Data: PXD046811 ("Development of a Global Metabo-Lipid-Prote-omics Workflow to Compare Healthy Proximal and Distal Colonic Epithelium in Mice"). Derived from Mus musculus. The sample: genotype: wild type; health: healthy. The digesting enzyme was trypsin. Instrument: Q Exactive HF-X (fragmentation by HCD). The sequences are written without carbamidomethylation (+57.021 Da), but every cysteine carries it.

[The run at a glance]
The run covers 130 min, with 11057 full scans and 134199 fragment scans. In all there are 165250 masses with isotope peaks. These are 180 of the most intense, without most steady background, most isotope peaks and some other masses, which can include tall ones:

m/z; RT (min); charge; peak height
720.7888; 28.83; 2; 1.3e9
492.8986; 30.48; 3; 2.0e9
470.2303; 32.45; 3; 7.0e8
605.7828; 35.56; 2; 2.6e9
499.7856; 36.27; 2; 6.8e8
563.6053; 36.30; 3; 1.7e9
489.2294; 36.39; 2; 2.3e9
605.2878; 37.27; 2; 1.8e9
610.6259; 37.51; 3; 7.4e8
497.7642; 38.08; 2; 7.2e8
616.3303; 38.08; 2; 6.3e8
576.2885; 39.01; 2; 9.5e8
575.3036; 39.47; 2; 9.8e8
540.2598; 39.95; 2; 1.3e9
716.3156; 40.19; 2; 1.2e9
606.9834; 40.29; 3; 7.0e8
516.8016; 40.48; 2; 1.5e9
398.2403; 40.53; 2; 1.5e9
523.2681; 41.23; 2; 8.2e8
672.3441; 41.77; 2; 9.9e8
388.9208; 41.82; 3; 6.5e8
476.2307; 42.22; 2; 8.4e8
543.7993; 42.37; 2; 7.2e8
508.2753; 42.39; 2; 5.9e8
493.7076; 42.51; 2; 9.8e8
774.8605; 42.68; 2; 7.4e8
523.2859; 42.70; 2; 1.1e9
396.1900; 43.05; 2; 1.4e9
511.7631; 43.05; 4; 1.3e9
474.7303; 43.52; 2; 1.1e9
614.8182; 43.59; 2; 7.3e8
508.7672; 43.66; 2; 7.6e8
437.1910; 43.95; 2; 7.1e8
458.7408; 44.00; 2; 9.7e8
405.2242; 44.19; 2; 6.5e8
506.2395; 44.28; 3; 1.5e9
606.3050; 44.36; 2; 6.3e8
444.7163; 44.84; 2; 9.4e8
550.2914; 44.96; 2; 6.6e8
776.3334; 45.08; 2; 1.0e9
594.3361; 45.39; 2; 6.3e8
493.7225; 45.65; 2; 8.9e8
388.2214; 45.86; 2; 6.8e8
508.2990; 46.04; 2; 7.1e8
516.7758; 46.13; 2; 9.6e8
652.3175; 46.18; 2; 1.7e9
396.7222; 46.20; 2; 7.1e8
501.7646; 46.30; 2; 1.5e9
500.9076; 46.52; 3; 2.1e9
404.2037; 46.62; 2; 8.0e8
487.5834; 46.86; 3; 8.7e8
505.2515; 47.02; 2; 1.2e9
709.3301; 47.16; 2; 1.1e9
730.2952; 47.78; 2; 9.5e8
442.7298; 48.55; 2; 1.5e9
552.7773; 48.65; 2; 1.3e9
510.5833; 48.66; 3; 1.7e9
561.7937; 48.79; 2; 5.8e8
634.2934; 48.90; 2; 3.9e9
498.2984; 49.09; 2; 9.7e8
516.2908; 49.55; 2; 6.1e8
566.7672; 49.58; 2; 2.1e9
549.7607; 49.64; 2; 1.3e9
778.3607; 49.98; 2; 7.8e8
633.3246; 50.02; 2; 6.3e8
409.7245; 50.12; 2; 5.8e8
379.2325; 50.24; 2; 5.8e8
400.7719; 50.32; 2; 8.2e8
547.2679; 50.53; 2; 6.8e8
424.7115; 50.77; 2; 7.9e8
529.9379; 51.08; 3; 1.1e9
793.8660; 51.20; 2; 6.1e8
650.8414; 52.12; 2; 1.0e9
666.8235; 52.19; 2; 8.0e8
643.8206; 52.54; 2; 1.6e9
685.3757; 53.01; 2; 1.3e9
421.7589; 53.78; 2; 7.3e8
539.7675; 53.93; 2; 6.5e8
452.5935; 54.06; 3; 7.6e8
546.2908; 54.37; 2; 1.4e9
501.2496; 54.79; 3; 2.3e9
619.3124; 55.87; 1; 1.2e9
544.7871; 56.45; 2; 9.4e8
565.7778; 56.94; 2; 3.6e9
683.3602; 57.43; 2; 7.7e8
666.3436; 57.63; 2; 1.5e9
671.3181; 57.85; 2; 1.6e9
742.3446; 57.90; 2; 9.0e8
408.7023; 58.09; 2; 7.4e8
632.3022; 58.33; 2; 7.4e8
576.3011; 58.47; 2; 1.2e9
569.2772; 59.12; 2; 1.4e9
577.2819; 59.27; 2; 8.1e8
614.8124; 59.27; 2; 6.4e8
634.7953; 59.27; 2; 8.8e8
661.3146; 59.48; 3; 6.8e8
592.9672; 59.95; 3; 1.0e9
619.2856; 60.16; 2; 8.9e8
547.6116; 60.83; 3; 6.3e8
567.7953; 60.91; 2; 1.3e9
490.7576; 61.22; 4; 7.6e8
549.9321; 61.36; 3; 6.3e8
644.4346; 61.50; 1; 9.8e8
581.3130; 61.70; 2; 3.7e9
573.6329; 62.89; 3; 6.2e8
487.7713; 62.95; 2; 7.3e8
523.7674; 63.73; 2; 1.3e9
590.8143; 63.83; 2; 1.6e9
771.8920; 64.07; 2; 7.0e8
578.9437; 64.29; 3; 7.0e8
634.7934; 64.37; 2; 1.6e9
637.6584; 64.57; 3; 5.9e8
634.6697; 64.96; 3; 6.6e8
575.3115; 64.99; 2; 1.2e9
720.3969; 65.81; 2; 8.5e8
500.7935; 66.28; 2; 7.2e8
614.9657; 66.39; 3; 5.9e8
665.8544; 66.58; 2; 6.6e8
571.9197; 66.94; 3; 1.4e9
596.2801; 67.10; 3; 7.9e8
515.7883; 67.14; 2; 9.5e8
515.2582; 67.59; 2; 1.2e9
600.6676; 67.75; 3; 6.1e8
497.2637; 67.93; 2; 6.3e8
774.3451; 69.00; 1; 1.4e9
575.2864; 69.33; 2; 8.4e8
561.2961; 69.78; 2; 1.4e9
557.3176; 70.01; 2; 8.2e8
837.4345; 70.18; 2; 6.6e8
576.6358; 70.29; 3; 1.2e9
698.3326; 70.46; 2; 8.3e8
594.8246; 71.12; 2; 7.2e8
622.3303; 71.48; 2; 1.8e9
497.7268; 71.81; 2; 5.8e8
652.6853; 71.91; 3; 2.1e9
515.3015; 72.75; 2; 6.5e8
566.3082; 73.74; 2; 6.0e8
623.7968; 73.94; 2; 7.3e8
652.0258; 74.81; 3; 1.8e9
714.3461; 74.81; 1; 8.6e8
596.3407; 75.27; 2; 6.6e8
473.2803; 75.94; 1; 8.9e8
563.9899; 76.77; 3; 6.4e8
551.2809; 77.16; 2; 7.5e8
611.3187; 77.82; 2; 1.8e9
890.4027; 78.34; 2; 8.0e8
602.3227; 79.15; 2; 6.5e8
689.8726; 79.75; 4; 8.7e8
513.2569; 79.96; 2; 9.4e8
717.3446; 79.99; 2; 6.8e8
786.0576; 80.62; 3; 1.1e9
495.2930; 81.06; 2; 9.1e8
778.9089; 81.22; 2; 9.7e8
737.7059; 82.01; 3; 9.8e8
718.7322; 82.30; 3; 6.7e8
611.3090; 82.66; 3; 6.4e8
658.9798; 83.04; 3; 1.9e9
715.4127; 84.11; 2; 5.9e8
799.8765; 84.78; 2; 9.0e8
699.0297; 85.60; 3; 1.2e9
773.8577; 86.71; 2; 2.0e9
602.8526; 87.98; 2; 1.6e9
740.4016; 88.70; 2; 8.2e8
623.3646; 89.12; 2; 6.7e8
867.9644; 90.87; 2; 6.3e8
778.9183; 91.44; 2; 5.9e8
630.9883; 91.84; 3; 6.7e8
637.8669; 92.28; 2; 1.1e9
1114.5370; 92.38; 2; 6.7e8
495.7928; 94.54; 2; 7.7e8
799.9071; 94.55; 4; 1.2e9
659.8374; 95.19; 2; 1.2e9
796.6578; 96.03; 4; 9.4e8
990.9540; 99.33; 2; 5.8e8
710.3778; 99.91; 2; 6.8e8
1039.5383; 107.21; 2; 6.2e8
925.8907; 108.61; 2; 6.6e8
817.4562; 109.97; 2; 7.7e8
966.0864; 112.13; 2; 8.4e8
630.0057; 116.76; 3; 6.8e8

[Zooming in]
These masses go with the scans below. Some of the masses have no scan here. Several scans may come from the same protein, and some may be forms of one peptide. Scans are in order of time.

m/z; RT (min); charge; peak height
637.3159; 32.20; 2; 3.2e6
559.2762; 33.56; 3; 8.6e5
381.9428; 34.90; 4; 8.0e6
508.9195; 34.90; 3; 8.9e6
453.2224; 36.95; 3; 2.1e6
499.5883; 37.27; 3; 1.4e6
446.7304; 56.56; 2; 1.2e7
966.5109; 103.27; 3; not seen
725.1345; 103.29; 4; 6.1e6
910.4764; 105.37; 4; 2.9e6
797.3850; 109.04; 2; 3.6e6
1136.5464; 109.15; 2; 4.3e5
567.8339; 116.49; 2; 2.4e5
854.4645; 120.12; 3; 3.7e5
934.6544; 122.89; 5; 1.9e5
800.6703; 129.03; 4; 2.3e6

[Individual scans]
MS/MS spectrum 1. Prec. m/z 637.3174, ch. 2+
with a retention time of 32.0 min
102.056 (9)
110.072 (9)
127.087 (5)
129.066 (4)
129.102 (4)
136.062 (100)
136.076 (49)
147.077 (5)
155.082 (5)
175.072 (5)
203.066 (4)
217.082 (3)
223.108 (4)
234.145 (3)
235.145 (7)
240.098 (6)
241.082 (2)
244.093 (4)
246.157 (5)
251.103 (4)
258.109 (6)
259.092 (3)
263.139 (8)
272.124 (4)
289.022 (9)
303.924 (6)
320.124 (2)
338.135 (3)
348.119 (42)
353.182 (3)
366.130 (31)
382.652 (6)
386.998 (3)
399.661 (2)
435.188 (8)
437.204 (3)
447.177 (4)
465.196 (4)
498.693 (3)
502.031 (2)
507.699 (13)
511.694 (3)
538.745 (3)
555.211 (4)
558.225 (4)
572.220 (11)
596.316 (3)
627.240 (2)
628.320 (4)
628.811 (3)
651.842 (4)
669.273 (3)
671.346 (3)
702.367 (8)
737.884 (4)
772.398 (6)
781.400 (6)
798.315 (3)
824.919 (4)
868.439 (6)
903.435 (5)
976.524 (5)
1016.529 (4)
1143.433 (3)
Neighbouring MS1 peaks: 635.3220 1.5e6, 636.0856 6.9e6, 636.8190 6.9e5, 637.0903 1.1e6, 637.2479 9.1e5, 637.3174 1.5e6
Labelled peaks: 234.15 is y2, 671.35 is y6, 772.40 is y7, 903.44 is y8, 1016.53 is y9, 258.11 is b2, 129.10 is y1-H2O, 240.10 is b2-H2O, 241.08 is b2-NH3, 353.18 is b3-H2O, 102.06 is a1, 628.81 is precursor-NH3^2+, 110.07 is immonium H
Peptide: EQLMTSHNVSK
Probability: 90%
Protein: Secretagogin (Scgn, Q91WD9)

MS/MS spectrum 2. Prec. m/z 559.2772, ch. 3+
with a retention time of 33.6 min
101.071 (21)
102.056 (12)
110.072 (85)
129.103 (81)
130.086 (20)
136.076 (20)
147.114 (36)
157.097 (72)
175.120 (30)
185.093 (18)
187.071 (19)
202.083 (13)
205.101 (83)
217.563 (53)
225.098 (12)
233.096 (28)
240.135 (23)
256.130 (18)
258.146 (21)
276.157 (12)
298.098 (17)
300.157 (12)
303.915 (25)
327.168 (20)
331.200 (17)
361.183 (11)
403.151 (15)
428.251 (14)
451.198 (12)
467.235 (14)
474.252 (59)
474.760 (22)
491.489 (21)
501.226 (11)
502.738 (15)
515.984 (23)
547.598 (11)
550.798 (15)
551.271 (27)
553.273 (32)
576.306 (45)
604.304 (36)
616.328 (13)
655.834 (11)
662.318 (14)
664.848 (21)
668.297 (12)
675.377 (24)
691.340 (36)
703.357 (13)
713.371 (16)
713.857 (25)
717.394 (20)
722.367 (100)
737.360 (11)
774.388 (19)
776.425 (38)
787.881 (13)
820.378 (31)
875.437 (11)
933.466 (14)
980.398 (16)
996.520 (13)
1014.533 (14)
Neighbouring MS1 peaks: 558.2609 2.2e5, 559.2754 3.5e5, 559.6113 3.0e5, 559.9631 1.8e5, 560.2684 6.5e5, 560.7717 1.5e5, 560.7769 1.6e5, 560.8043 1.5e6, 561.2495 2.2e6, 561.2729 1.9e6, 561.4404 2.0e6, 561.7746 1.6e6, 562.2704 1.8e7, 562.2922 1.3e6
Labelled peaks: 175.12 is y1, 576.31 is y5, 675.38 is y6, 776.43 is y7, 1014.53 is y9, 664.85 is y12^2+, 722.37 is y13^2+, 787.88 is y14^2+, 233.10 is b2, 501.23 is b9^2+, 996.52 is y9-H2O, 655.83 is y12-H2O^2+, 713.37 is y13-H2O^2+, 713.86 is y13-NH3^2+, 205.10 is a2, 553.27 is precursor-H2O^3+, 102.06 is immonium E, 110.07 is immonium H
Peptide: TMDGKETHTVNSLSR
Probability: 99%
Protein: E3 ubiquitin-protein ligase UHRF1 (Uhrf1, Q8VDF2)

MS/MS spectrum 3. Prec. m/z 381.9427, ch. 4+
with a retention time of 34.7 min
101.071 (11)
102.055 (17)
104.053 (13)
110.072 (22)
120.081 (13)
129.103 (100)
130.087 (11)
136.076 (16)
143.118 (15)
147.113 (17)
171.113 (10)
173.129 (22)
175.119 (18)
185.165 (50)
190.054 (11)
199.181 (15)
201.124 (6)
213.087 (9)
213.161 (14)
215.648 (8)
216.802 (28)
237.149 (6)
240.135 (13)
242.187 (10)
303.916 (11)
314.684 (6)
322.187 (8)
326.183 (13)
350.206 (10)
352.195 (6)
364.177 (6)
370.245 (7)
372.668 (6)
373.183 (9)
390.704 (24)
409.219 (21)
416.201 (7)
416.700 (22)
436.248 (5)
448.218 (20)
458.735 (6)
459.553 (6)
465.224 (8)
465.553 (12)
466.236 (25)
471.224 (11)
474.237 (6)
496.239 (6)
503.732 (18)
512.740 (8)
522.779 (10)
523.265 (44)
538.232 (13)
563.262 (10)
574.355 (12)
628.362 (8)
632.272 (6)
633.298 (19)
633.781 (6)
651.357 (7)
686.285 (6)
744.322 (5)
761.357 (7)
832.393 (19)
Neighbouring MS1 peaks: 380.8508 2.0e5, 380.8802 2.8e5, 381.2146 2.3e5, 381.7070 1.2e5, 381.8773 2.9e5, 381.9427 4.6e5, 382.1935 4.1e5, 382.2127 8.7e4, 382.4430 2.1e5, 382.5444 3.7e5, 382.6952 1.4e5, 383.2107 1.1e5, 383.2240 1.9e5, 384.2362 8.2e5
Labelled peaks: 175.12 is y1, 322.19 is y2, 409.22 is y3, 523.27 is y4, 651.36 is y5, 326.18 is y5^2+, 390.70 is y6^2+, 448.22 is y7^2+, 512.74 is y8^2+, 471.22 is y11^3+, 242.19 is b2, 370.25 is b3, 373.18 is b6^2+, 503.73 is y8-H2O^2+, 633.78 is y10-NH3^2+, 364.18 is b6-H2O^2+, 101.07 is immonium Q, 102.06 is immonium E, 104.05 is immonium M, 120.08 is immonium F
Peptide: LKQMEDEKNSFR
Probability: 99%
Protein: Myosin-9 (Myh9, Q8VDD5)
Likely also present: VLVAQHDAYK (3+), giving 147.11 is y1, 213.16 is b2, 496.24 is y4, 633.30 is y5, 761.36 is y6, 832.39 is y7

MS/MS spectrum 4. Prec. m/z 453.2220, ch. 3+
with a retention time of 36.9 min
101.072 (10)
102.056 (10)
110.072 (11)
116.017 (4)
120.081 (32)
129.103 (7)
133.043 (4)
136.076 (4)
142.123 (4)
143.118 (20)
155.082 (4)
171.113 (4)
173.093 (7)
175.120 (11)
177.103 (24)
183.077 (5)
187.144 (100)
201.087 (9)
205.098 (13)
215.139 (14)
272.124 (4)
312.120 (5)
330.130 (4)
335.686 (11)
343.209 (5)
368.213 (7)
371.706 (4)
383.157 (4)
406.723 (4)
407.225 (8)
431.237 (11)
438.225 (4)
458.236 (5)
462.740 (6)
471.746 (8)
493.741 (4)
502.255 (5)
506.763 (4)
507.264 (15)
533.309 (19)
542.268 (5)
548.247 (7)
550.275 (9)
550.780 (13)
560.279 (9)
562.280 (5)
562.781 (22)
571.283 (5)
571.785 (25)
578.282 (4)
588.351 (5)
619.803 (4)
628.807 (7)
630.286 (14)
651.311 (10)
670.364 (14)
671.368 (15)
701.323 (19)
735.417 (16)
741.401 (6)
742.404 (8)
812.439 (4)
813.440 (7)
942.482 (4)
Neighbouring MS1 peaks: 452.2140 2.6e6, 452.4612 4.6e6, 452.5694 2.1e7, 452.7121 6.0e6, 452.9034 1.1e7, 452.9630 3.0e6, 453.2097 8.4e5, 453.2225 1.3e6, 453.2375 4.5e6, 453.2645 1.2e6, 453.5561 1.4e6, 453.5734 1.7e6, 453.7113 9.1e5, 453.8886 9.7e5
Labelled peaks: 175.12 is y1, 431.24 is y3, 560.28 is y4, 578.28 is y8^2+, 628.81 is y9^2+, 651.31 is b5, 542.27 is y4-H2O, 619.80 is y9-H2O^2+, 101.07 is immonium Q, 102.06 is immonium E, 120.08 is immonium F, 136.08 is immonium Y
Peptide: TTRYEFEQQR
Probability: 90%
Protein: NAD kinase 2, mitochondrial (Nadk2, Q8C5H8)

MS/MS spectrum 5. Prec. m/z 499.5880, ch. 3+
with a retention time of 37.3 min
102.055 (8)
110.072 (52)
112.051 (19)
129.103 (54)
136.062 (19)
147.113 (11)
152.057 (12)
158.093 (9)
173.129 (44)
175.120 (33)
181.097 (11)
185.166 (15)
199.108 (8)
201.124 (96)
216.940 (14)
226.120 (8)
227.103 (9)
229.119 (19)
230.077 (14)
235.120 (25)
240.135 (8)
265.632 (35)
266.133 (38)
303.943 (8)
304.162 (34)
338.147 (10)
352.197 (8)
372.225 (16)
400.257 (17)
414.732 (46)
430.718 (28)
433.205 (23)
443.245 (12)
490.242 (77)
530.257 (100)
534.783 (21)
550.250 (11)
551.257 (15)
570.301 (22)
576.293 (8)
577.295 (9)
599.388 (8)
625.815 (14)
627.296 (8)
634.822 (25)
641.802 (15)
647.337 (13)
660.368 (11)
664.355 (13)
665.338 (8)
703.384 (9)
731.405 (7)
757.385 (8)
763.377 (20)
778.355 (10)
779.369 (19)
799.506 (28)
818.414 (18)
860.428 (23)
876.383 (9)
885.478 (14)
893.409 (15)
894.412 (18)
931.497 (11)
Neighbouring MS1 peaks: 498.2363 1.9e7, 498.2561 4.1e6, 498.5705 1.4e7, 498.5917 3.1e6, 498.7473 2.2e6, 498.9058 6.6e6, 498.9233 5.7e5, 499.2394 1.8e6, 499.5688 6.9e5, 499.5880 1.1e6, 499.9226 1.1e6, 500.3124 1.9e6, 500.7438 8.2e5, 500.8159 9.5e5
Labelled peaks: 175.12 is y1, 703.38 is y6, 352.20 is y6^2+, 818.41 is y7, 931.50 is y8, 534.78 is y9^2+, 570.30 is y10^2+, 634.82 is y11^2+, 229.12 is b2, 158.09 is y1-NH3, 625.82 is y11-H2O^2+, 201.12 is a2, 338.15 is int EAH, 102.06 is immonium E, 110.07 is immonium H
Peptide: DLEAHIDTANKNR
Probability: 99%
Protein: Myosin-9 (Myh9, Q8VDD5)

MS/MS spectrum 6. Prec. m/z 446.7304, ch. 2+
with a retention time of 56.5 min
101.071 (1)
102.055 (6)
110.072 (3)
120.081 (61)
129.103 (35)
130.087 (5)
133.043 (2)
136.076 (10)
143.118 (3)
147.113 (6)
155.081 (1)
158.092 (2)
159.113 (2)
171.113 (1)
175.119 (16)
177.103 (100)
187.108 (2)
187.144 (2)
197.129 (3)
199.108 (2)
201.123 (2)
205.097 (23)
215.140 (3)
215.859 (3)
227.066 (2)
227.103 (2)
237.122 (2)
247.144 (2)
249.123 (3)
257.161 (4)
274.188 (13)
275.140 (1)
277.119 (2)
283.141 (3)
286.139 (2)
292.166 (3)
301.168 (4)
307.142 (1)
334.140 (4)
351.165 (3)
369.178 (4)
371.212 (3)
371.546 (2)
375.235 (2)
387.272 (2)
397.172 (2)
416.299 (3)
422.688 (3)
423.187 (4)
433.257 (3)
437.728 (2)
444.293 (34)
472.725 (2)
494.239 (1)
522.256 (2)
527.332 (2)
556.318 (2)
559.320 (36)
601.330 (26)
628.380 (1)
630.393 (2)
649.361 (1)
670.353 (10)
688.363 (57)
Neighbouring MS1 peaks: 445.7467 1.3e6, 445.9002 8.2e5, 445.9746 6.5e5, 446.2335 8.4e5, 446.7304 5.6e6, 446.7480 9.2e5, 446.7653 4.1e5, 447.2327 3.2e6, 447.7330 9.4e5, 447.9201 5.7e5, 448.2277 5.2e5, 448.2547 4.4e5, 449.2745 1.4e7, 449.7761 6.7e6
Labelled peaks: 175.12 is y1, 274.19 is y2, 387.27 is y3, 444.29 is y4, 559.32 is y5, 688.36 is y6, 205.10 is b2, 334.14 is b3, 158.09 is y1-NH3, 257.16 is y2-NH3, 670.35 is y6-H2O, 177.10 is a2, 437.73 is precursor-H2O^2+, 143.12 is int GI-CO, 171.11 is int GI, 249.12 is int FE-CO, 277.12 is int FE, 286.14 is int DGI, 102.06 is immonium E, 120.08 is immonium F
Peptide: GFEDGIVR
Probability: 99%
Protein: NFU1 iron-sulfur cluster scaffold homolog, mitochondrial (Nfu1, Q9QZ23)

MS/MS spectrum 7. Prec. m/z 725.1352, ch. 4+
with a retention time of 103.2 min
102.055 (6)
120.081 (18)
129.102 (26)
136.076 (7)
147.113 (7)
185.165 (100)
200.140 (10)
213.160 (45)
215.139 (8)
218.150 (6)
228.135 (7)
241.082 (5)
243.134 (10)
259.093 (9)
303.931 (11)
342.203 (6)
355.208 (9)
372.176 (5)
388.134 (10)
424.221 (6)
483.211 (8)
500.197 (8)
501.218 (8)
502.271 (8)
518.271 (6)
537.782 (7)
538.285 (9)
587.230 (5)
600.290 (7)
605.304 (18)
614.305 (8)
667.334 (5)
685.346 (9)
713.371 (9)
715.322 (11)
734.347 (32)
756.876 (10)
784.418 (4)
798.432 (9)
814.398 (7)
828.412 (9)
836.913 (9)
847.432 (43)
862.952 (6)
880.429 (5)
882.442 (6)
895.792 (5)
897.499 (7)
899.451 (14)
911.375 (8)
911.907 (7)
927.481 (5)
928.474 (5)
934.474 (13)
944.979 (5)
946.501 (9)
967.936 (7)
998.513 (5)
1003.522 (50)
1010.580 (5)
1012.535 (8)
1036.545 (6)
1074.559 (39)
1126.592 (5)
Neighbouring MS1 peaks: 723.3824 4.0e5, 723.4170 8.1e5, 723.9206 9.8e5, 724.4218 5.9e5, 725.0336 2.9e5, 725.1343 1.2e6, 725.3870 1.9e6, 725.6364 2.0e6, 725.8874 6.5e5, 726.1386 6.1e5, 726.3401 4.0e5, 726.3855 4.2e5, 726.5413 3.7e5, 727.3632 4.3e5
Labelled peaks: 147.11 is y1, 218.15 is y2, 355.21 is y3, 518.27 is y4, 605.30 is y5, 734.35 is y6, 847.43 is y7, 424.22 is y7^2+, 946.50 is y8, 1003.52 is y9, 1074.56 is y10, 537.78 is y10^2+, 836.91 is y16^2+, 880.43 is y17^2+, 1036.55 is y20^2+, 895.79 is y25^3+, 213.16 is b2, 342.20 is b3, 600.29 is b5, 713.37 is b6, 897.50 is b8, 1010.58 is b9, 862.95 is b16^2+, 129.10 is y1-H2O, 200.14 is y2-H2O, 185.17 is a2, 215.14 is int LE-CO, 228.14 is int VAG, 241.08 is int EE-H2O, 243.13 is int LE, 259.09 is int EE, 372.18 is int LEE, 388.13 is int EEE, 500.20 is int PSAED, 501.22 is int LEEE, 102.06 is immonium E, 136.08 is immonium Y, 538.29 is y10^2+ M+1
Peptide: VLEEELLALKSPSAEDVAGVLESYHAK
Probability: 99%
Protein: 3-hydroxyisobutyryl-CoA hydrolase, mitochondrial (Hibch, Q8QZS1)

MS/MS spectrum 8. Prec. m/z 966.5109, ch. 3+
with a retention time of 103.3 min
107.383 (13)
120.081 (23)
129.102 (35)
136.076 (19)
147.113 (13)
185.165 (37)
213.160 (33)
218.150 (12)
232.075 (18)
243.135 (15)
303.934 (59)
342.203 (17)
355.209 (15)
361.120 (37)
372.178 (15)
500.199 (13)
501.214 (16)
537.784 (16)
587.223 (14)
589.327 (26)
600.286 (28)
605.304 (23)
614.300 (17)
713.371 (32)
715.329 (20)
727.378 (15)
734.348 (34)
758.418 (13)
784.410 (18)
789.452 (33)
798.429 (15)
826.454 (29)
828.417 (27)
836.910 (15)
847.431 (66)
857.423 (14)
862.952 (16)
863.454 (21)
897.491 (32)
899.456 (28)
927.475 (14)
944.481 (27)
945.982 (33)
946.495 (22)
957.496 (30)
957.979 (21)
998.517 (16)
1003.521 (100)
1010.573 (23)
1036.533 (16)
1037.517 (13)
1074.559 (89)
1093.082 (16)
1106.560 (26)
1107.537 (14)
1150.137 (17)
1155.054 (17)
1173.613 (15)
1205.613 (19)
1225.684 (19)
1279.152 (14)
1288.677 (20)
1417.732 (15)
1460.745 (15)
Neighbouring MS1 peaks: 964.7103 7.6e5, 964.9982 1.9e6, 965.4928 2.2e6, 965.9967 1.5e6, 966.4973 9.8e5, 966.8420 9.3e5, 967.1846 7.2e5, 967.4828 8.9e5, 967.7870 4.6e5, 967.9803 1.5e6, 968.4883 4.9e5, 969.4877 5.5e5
The same neutral mass as scan 7, in a different charge state and at about the same time. Recurring here: scan 7's y6, y7, y8, y9, y10, y10^2+, y16^2+ and y20^2+.
Labelled peaks: 147.11 is y1, 218.15 is y2, 355.21 is y3, 605.30 is y5, 734.35 is y6, 847.43 is y7, 946.50 is y8, 1003.52 is y9, 1074.56 is y10, 537.78 is y10^2+, 1173.61 is y11, 836.91 is y16^2+, 944.48 is y18^2+, 1036.53 is y20^2+, 1093.08 is y21^2+, 213.16 is b2, 342.20 is b3, 600.29 is b5, 713.37 is b6, 826.45 is b7, 897.49 is b8, 1010.57 is b9, 862.95 is b16^2+, 129.10 is y1-H2O, 1205.61 is y23-NH3^2+, 185.17 is a2, 243.14 is int LE, 372.18 is int LEE, 500.20 is int PSAED, 136.08 is immonium Y, 863.45 is b16^2+ M+1
Peptide: VLEEELLALKSPSAEDVAGVLESYHAK
Probability: 99%
Protein: 3-hydroxyisobutyryl-CoA hydrolase, mitochondrial (Hibch, Q8QZS1)

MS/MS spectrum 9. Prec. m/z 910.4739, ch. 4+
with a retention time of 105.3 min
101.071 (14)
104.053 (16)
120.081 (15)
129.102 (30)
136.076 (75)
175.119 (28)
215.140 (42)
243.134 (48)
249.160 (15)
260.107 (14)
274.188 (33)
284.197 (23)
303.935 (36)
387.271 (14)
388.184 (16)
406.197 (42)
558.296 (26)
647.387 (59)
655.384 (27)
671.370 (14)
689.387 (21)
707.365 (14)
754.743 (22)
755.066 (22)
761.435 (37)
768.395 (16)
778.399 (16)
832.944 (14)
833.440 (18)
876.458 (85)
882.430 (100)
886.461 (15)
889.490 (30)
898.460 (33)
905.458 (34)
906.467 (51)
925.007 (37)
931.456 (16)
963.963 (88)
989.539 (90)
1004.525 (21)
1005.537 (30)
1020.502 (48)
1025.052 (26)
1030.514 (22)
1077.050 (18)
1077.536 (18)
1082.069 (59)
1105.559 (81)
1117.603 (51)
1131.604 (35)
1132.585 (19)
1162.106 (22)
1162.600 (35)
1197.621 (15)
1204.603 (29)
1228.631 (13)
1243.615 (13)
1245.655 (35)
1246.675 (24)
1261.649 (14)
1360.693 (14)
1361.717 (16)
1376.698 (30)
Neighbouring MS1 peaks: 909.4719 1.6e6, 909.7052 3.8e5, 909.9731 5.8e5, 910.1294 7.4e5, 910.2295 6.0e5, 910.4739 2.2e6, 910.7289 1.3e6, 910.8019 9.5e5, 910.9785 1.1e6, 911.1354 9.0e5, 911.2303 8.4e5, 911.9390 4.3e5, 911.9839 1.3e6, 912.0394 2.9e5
Labelled peaks: 175.12 is y1, 274.19 is y2, 387.27 is y3, 647.39 is y5, 761.44 is y6, 876.46 is y7, 989.54 is y8, 1117.60 is y9, 1245.66 is y10, 1376.70 is y11, 898.46 is b8, 832.94 is b15^2+, 889.49 is b16^2+, 925.01 is b17^2+, 1025.05 is b19^2+, 1082.07 is b20^2+, 1131.60 is b21^2+, 754.74 is b21^3+, 1228.63 is y10-NH3, 1361.72 is y24-H2O^2+, 1162.60 is b11-NH3, 215.14 is int EL-CO, 243.13 is int EL, 260.11 is int MQ, 101.07 is immonium Q, 104.05 is immonium M, 136.08 is immonium Y, 833.44 is b15^2+ M+1
Peptide: ILKNEANDPALKDELLAEANVMQQLDNPYIVR with an M+1 precursor
Probability: 40%
Close rivals: ILKNEANDPALKDELLAEAN(deam)VMQQLDNPYIVR (confidence 40%)
Protein: Tyrosine-protein kinase SYK (Syk, P48025)

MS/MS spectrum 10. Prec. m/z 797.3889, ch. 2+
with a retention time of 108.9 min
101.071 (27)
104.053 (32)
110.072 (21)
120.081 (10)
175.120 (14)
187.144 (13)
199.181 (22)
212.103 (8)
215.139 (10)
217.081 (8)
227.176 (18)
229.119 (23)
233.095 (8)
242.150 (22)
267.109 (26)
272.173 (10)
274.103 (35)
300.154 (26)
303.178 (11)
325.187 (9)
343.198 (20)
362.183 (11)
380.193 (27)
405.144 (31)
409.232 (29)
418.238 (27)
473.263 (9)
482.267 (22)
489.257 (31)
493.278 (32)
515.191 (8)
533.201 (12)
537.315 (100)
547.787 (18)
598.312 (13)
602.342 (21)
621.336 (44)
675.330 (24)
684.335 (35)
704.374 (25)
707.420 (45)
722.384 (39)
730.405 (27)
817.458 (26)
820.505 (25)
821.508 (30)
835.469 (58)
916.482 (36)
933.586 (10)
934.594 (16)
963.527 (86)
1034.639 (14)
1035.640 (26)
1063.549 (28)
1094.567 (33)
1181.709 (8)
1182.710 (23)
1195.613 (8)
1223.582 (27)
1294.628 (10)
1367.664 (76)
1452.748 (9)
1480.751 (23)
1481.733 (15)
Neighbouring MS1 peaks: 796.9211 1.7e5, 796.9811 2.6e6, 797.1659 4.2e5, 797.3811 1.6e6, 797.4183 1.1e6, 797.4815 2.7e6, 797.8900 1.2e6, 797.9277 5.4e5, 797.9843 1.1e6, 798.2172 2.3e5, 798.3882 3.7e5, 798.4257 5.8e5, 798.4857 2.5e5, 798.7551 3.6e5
Labelled peaks: 175.12 is y1, 303.18 is y2, 489.26 is y3, 602.34 is y4, 730.41 is y5, 916.48 is y6, 1063.55 is y7, 1223.58 is y8, 1294.63 is y9, 229.12 is b2, 300.15 is b3, 101.07 is immonium Q, 120.08 is immonium F
Peptide: LDAACFWQIWQR
Probability: 99%
Protein: Secretagogin (Scgn, Q91WD9)
Likely also present: LLGQFTLIGIPPAPR (2+), giving 227.18 is b2, 272.17 is y2, 537.32 is y5, 707.42 is y7, 820.51 is y8, 933.59 is y9, 1034.64 is y10, 1181.71 is y11

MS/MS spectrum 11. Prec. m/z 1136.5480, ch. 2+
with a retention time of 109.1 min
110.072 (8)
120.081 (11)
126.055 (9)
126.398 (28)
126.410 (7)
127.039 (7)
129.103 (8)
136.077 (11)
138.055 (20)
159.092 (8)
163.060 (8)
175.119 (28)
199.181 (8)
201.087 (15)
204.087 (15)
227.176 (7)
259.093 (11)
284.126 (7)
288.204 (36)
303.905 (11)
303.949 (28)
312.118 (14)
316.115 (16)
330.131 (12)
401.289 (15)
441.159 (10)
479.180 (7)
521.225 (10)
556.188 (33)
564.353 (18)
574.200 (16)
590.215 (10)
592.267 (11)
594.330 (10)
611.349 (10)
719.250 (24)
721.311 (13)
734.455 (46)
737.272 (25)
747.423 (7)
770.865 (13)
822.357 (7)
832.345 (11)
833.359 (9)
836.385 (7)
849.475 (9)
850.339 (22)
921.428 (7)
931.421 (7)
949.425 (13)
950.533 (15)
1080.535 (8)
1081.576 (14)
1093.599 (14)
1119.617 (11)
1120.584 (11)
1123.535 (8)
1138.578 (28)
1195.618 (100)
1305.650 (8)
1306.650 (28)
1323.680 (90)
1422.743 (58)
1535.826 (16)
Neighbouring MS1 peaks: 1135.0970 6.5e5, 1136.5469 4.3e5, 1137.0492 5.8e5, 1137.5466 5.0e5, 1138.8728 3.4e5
Labelled peaks: 175.12 is y1, 288.20 is y2, 401.29 is y3, 564.35 is y4, 734.46 is y6, 849.48 is y7, 950.53 is y8, 1081.58 is y9, 1195.62 is y11, 1323.68 is y12, 1422.74 is y13, 1535.83 is y14, 259.09 is b2, 330.13 is b3, 574.20 is b5, 737.27 is b6, 850.34 is b7, 949.43 is b8, 1120.58 is y10-H2O, 1306.65 is y12-NH3, 312.12 is b3-H2O, 441.16 is b4-H2O, 556.19 is b5-H2O, 719.25 is b6-H2O, 832.35 is b7-H2O, 822.36 is a7, 921.43 is a8, 199.18 is int LL-CO, 201.09 is int EA, 227.18 is int LL, 316.12 is int AED, 479.18 is int AEDY, 521.23 is int EDYL, 136.08 is immonium Y
Peptide: EEAEDYLVQGGMTDGLYLLR
Probability: 99%
Protein: Tyrosine-protein kinase SYK (Syk, P48025)

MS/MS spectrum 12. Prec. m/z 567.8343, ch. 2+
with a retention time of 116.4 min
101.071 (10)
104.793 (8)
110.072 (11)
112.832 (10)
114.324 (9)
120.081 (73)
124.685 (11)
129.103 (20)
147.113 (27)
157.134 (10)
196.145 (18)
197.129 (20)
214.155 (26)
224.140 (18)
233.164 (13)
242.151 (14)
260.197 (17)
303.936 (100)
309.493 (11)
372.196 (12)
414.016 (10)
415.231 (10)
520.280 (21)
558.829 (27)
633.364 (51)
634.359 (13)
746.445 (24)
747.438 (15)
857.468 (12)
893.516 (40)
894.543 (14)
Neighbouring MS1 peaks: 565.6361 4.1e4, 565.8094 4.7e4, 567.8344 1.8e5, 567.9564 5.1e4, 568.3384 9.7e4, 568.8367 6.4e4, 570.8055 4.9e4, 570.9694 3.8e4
Labelled peaks: 147.11 is y1, 260.20 is y2, 520.28 is y4, 633.36 is y5, 746.45 is y6, 893.52 is y7, 242.15 is b2, 129.10 is y1-H2O, 224.14 is b2-H2O, 372.20 is b3-NH3, 101.07 is a1, 214.16 is a2, 558.83 is precursor-H2O^2+, 120.08 is immonium F
Peptide: QLFLLEMLK
Probability: 99%
Protein: Coiled-coil domain-containing protein 69 (Ccdc69, Q3TCJ8)

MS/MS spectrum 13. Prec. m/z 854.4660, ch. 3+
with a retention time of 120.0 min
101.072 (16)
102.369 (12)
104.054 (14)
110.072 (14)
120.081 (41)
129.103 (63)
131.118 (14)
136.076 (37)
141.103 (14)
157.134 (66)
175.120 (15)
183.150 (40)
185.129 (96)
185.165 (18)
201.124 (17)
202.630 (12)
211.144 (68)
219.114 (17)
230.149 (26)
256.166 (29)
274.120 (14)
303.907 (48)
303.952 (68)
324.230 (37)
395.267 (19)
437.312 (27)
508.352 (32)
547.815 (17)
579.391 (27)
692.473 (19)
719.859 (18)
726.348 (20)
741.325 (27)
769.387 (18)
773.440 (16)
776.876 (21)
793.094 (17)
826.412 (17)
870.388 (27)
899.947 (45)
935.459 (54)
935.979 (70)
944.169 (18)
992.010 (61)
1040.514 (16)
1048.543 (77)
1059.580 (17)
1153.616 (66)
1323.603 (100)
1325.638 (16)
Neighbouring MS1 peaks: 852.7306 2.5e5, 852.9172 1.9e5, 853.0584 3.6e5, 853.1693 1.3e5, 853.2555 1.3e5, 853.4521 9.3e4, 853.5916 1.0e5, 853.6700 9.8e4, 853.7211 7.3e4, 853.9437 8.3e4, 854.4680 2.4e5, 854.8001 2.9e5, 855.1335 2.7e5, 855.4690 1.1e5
Labelled peaks: 175.12 is y1, 741.33 is y6, 870.39 is y7, 1323.60 is y12, 726.35 is y13^2+, 776.88 is y14^2+, 826.41 is y15^2+, 899.95 is y16^2+, 935.46 is y17^2+, 992.01 is y18^2+, 1048.54 is y19^2+, 1153.62 is y21^2+, 793.09 is y22^3+, 185.13 is b2, 256.17 is b3, 579.39 is b6, 692.47 is b7, 157.13 is a2, 183.15 is int PL-CO, 201.12 is int VT, 211.14 is int PL, 219.11 is int AF, 230.15 is int TK, 324.23 is int PLL, 395.27 is int LAPL, 437.31 is int PLLL, 508.35 is int PLLLA, 120.08 is immonium F
Peptide: ALAPLLLAFVTKPN(deam)GALETCSFAR
Probability: 90%
Protein: Ran GTPase-activating protein 1 (Rangap1, P46061)

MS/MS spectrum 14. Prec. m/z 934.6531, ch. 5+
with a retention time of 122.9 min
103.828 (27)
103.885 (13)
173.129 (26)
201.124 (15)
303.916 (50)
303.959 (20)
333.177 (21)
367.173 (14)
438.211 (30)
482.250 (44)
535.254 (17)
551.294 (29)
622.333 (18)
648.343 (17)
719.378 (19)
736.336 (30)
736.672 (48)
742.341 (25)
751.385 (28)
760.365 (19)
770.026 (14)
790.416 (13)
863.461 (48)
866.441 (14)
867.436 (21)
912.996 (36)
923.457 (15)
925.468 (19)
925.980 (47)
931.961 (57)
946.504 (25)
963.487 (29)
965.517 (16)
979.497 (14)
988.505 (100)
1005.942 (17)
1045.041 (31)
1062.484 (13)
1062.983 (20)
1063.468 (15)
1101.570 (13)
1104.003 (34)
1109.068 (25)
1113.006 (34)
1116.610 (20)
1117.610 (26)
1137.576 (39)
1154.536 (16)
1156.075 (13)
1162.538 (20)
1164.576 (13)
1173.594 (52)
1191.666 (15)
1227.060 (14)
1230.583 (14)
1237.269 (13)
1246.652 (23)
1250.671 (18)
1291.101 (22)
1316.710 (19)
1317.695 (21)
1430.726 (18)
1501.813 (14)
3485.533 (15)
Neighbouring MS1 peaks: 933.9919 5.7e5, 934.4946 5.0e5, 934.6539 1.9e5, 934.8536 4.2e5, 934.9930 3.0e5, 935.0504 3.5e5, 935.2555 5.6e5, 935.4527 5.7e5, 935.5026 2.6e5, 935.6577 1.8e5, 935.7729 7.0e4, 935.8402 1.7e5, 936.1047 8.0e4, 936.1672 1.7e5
Labelled peaks: 535.25 is y4, 648.34 is y5, 719.38 is y6, 866.44 is y7, 963.49 is y8, 482.25 is y8^2+, 867.44 is y15^2+, 931.96 is y16^2+, 988.51 is y17^2+, 1045.04 is y18^2+, 1109.07 is y19^2+, 1173.59 is y20^2+, 201.12 is b2, 1230.58 is b10, 1062.48 is b18^2+, 1113.01 is b19^2+, 742.34 is b19^3+, 1162.54 is b20^2+, 1227.06 is b21^2+, 1291.10 is b22^2+, 923.46 is y16-NH3^2+, 979.50 is y17-H2O^2+, 1164.58 is y20-H2O^2+, 1104.00 is b19-H2O^2+, 173.13 is a2, 1062.98 is b18^2+ M+1
Peptide: SIIFEEHMDKINSCFSANTVEQIIENLRQDGSPFAIEQMK
Probability: 90%
Protein: 3-hydroxyisobutyryl-CoA hydrolase, mitochondrial (Hibch, Q8QZS1)

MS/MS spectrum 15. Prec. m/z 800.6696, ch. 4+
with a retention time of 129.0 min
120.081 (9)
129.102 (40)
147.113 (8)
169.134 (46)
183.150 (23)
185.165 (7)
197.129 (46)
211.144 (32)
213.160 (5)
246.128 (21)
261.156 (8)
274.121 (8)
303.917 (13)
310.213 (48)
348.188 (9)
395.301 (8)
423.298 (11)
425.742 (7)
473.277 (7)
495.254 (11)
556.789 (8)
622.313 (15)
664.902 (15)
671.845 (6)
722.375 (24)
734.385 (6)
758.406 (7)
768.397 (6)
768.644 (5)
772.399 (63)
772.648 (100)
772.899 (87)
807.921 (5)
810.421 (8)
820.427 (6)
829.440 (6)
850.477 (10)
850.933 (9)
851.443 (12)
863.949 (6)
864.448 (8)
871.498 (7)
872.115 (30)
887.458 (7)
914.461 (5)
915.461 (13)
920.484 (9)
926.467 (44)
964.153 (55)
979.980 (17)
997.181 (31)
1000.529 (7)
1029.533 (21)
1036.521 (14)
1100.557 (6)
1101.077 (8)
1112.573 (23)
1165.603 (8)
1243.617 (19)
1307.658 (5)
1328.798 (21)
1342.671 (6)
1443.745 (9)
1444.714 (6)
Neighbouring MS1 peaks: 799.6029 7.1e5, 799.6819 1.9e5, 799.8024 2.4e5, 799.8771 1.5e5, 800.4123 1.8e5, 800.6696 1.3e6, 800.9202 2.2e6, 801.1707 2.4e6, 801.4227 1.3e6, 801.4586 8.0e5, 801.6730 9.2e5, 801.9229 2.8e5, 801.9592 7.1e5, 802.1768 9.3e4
Labelled peaks: 147.11 is y1, 261.16 is y2, 348.19 is y3, 495.25 is y4, 722.38 is y6, 850.48 is y7, 425.74 is y7^2+, 1112.57 is y9, 556.79 is y9^2+, 1243.62 is y10, 622.31 is y10^2+, 1342.67 is y11, 671.85 is y11^2+, 1443.75 is y12, 850.93 is y15^2+, 915.46 is y16^2+, 979.98 is y17^2+, 1036.52 is y18^2+, 1100.56 is y19^2+, 1307.66 is y23^2+, 872.12 is y23^3+, 926.47 is y24^3+, 964.15 is y25^3+, 997.18 is y26^3+, 1029.53 is y27^3+, 772.40 is y27^4+, 211.14 is b2, 310.21 is b3, 423.30 is b4, 871.50 is b8, 1000.53 is b9, 829.44 is b15^2+, 129.10 is y1-H2O, 820.43 is b15-H2O^2+, 920.48 is b17-H2O^2+, 183.15 is a2, 395.30 is a4, 169.13 is int PV-CO, 185.17 is int VL-CO, 197.13 is int PV, 213.16 is int VL, 473.28 is int PVLY, 120.08 is immonium F, 772.65 is y27^4+ M+1, 772.90 is y27^4+ M+2
Peptide: IPVLYGEVEKLEESAVTVMFDKVQFSNK
Probability: 99%
Protein: Methionine adenosyltransferase 2 subunit beta (Mat2b, Q99LB6)

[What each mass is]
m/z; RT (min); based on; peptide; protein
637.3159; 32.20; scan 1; EQLMTSHNVSK; Scgn
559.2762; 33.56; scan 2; TMDGKETHTVNSLSR; Uhrf1
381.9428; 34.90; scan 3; LKQMEDEKNSFR; Myh9
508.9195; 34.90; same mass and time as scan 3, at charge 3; LKQMEDEKNSFR; Myh9
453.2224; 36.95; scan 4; TTRYEFEQQR; Nadk2
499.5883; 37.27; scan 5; DLEAHIDTANKNR; Myh9
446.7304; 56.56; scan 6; GFEDGIVR; Nfu1
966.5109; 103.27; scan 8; VLEEELLALKSPSAEDVAGVLESYHAK; Hibch
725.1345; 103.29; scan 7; VLEEELLALKSPSAEDVAGVLESYHAK; Hibch
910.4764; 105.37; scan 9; ILKNEANDPALKDELLAEANVMQQLDNPYIVR with an M+1 precursor (modification uncertain); Syk
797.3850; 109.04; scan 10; LDAACFWQIWQR; Scgn
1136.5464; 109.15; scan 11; EEAEDYLVQGGMTDGLYLLR; Syk
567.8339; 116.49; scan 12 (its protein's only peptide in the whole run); QLFLLEMLK; Ccdc69 (rests on one peptide)
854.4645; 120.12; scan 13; ALAPLLLAFVTKPN(deam)GALETCSFAR; Rangap1
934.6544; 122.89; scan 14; SIIFEEHMDKINSCFSANTVEQIIENLRQDGSPFAIEQMK; Hibch
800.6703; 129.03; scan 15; IPVLYGEVEKLEESAVTVMFDKVQFSNK; Mat2b

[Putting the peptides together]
- Scans 1 and 10: 2 peptides of Secretagogin (Scgn, Q91WD9). These scans cover residues 12-23 and 64-74 of its 276 residues.
- Scans 3 and 5: 2 peptides of Myosin-9 (Myh9, Q8VDD5). These scans cover residues 1331-1342 and 1621-1633 of its 1960 residues.
- Scans 7, 8 and 14: 2 peptides of 3-hydroxyisobutyryl-CoA hydrolase, mitochondrial (Hibch, Q8QZS1). These scans cover residues 223-249 and 257-296 of its 385 residues.
- Scans 9 and 11: 2 peptides of Tyrosine-protein kinase SYK (Syk, P48025). These scans cover residues 22-41 and 397-428 of its 629 residues.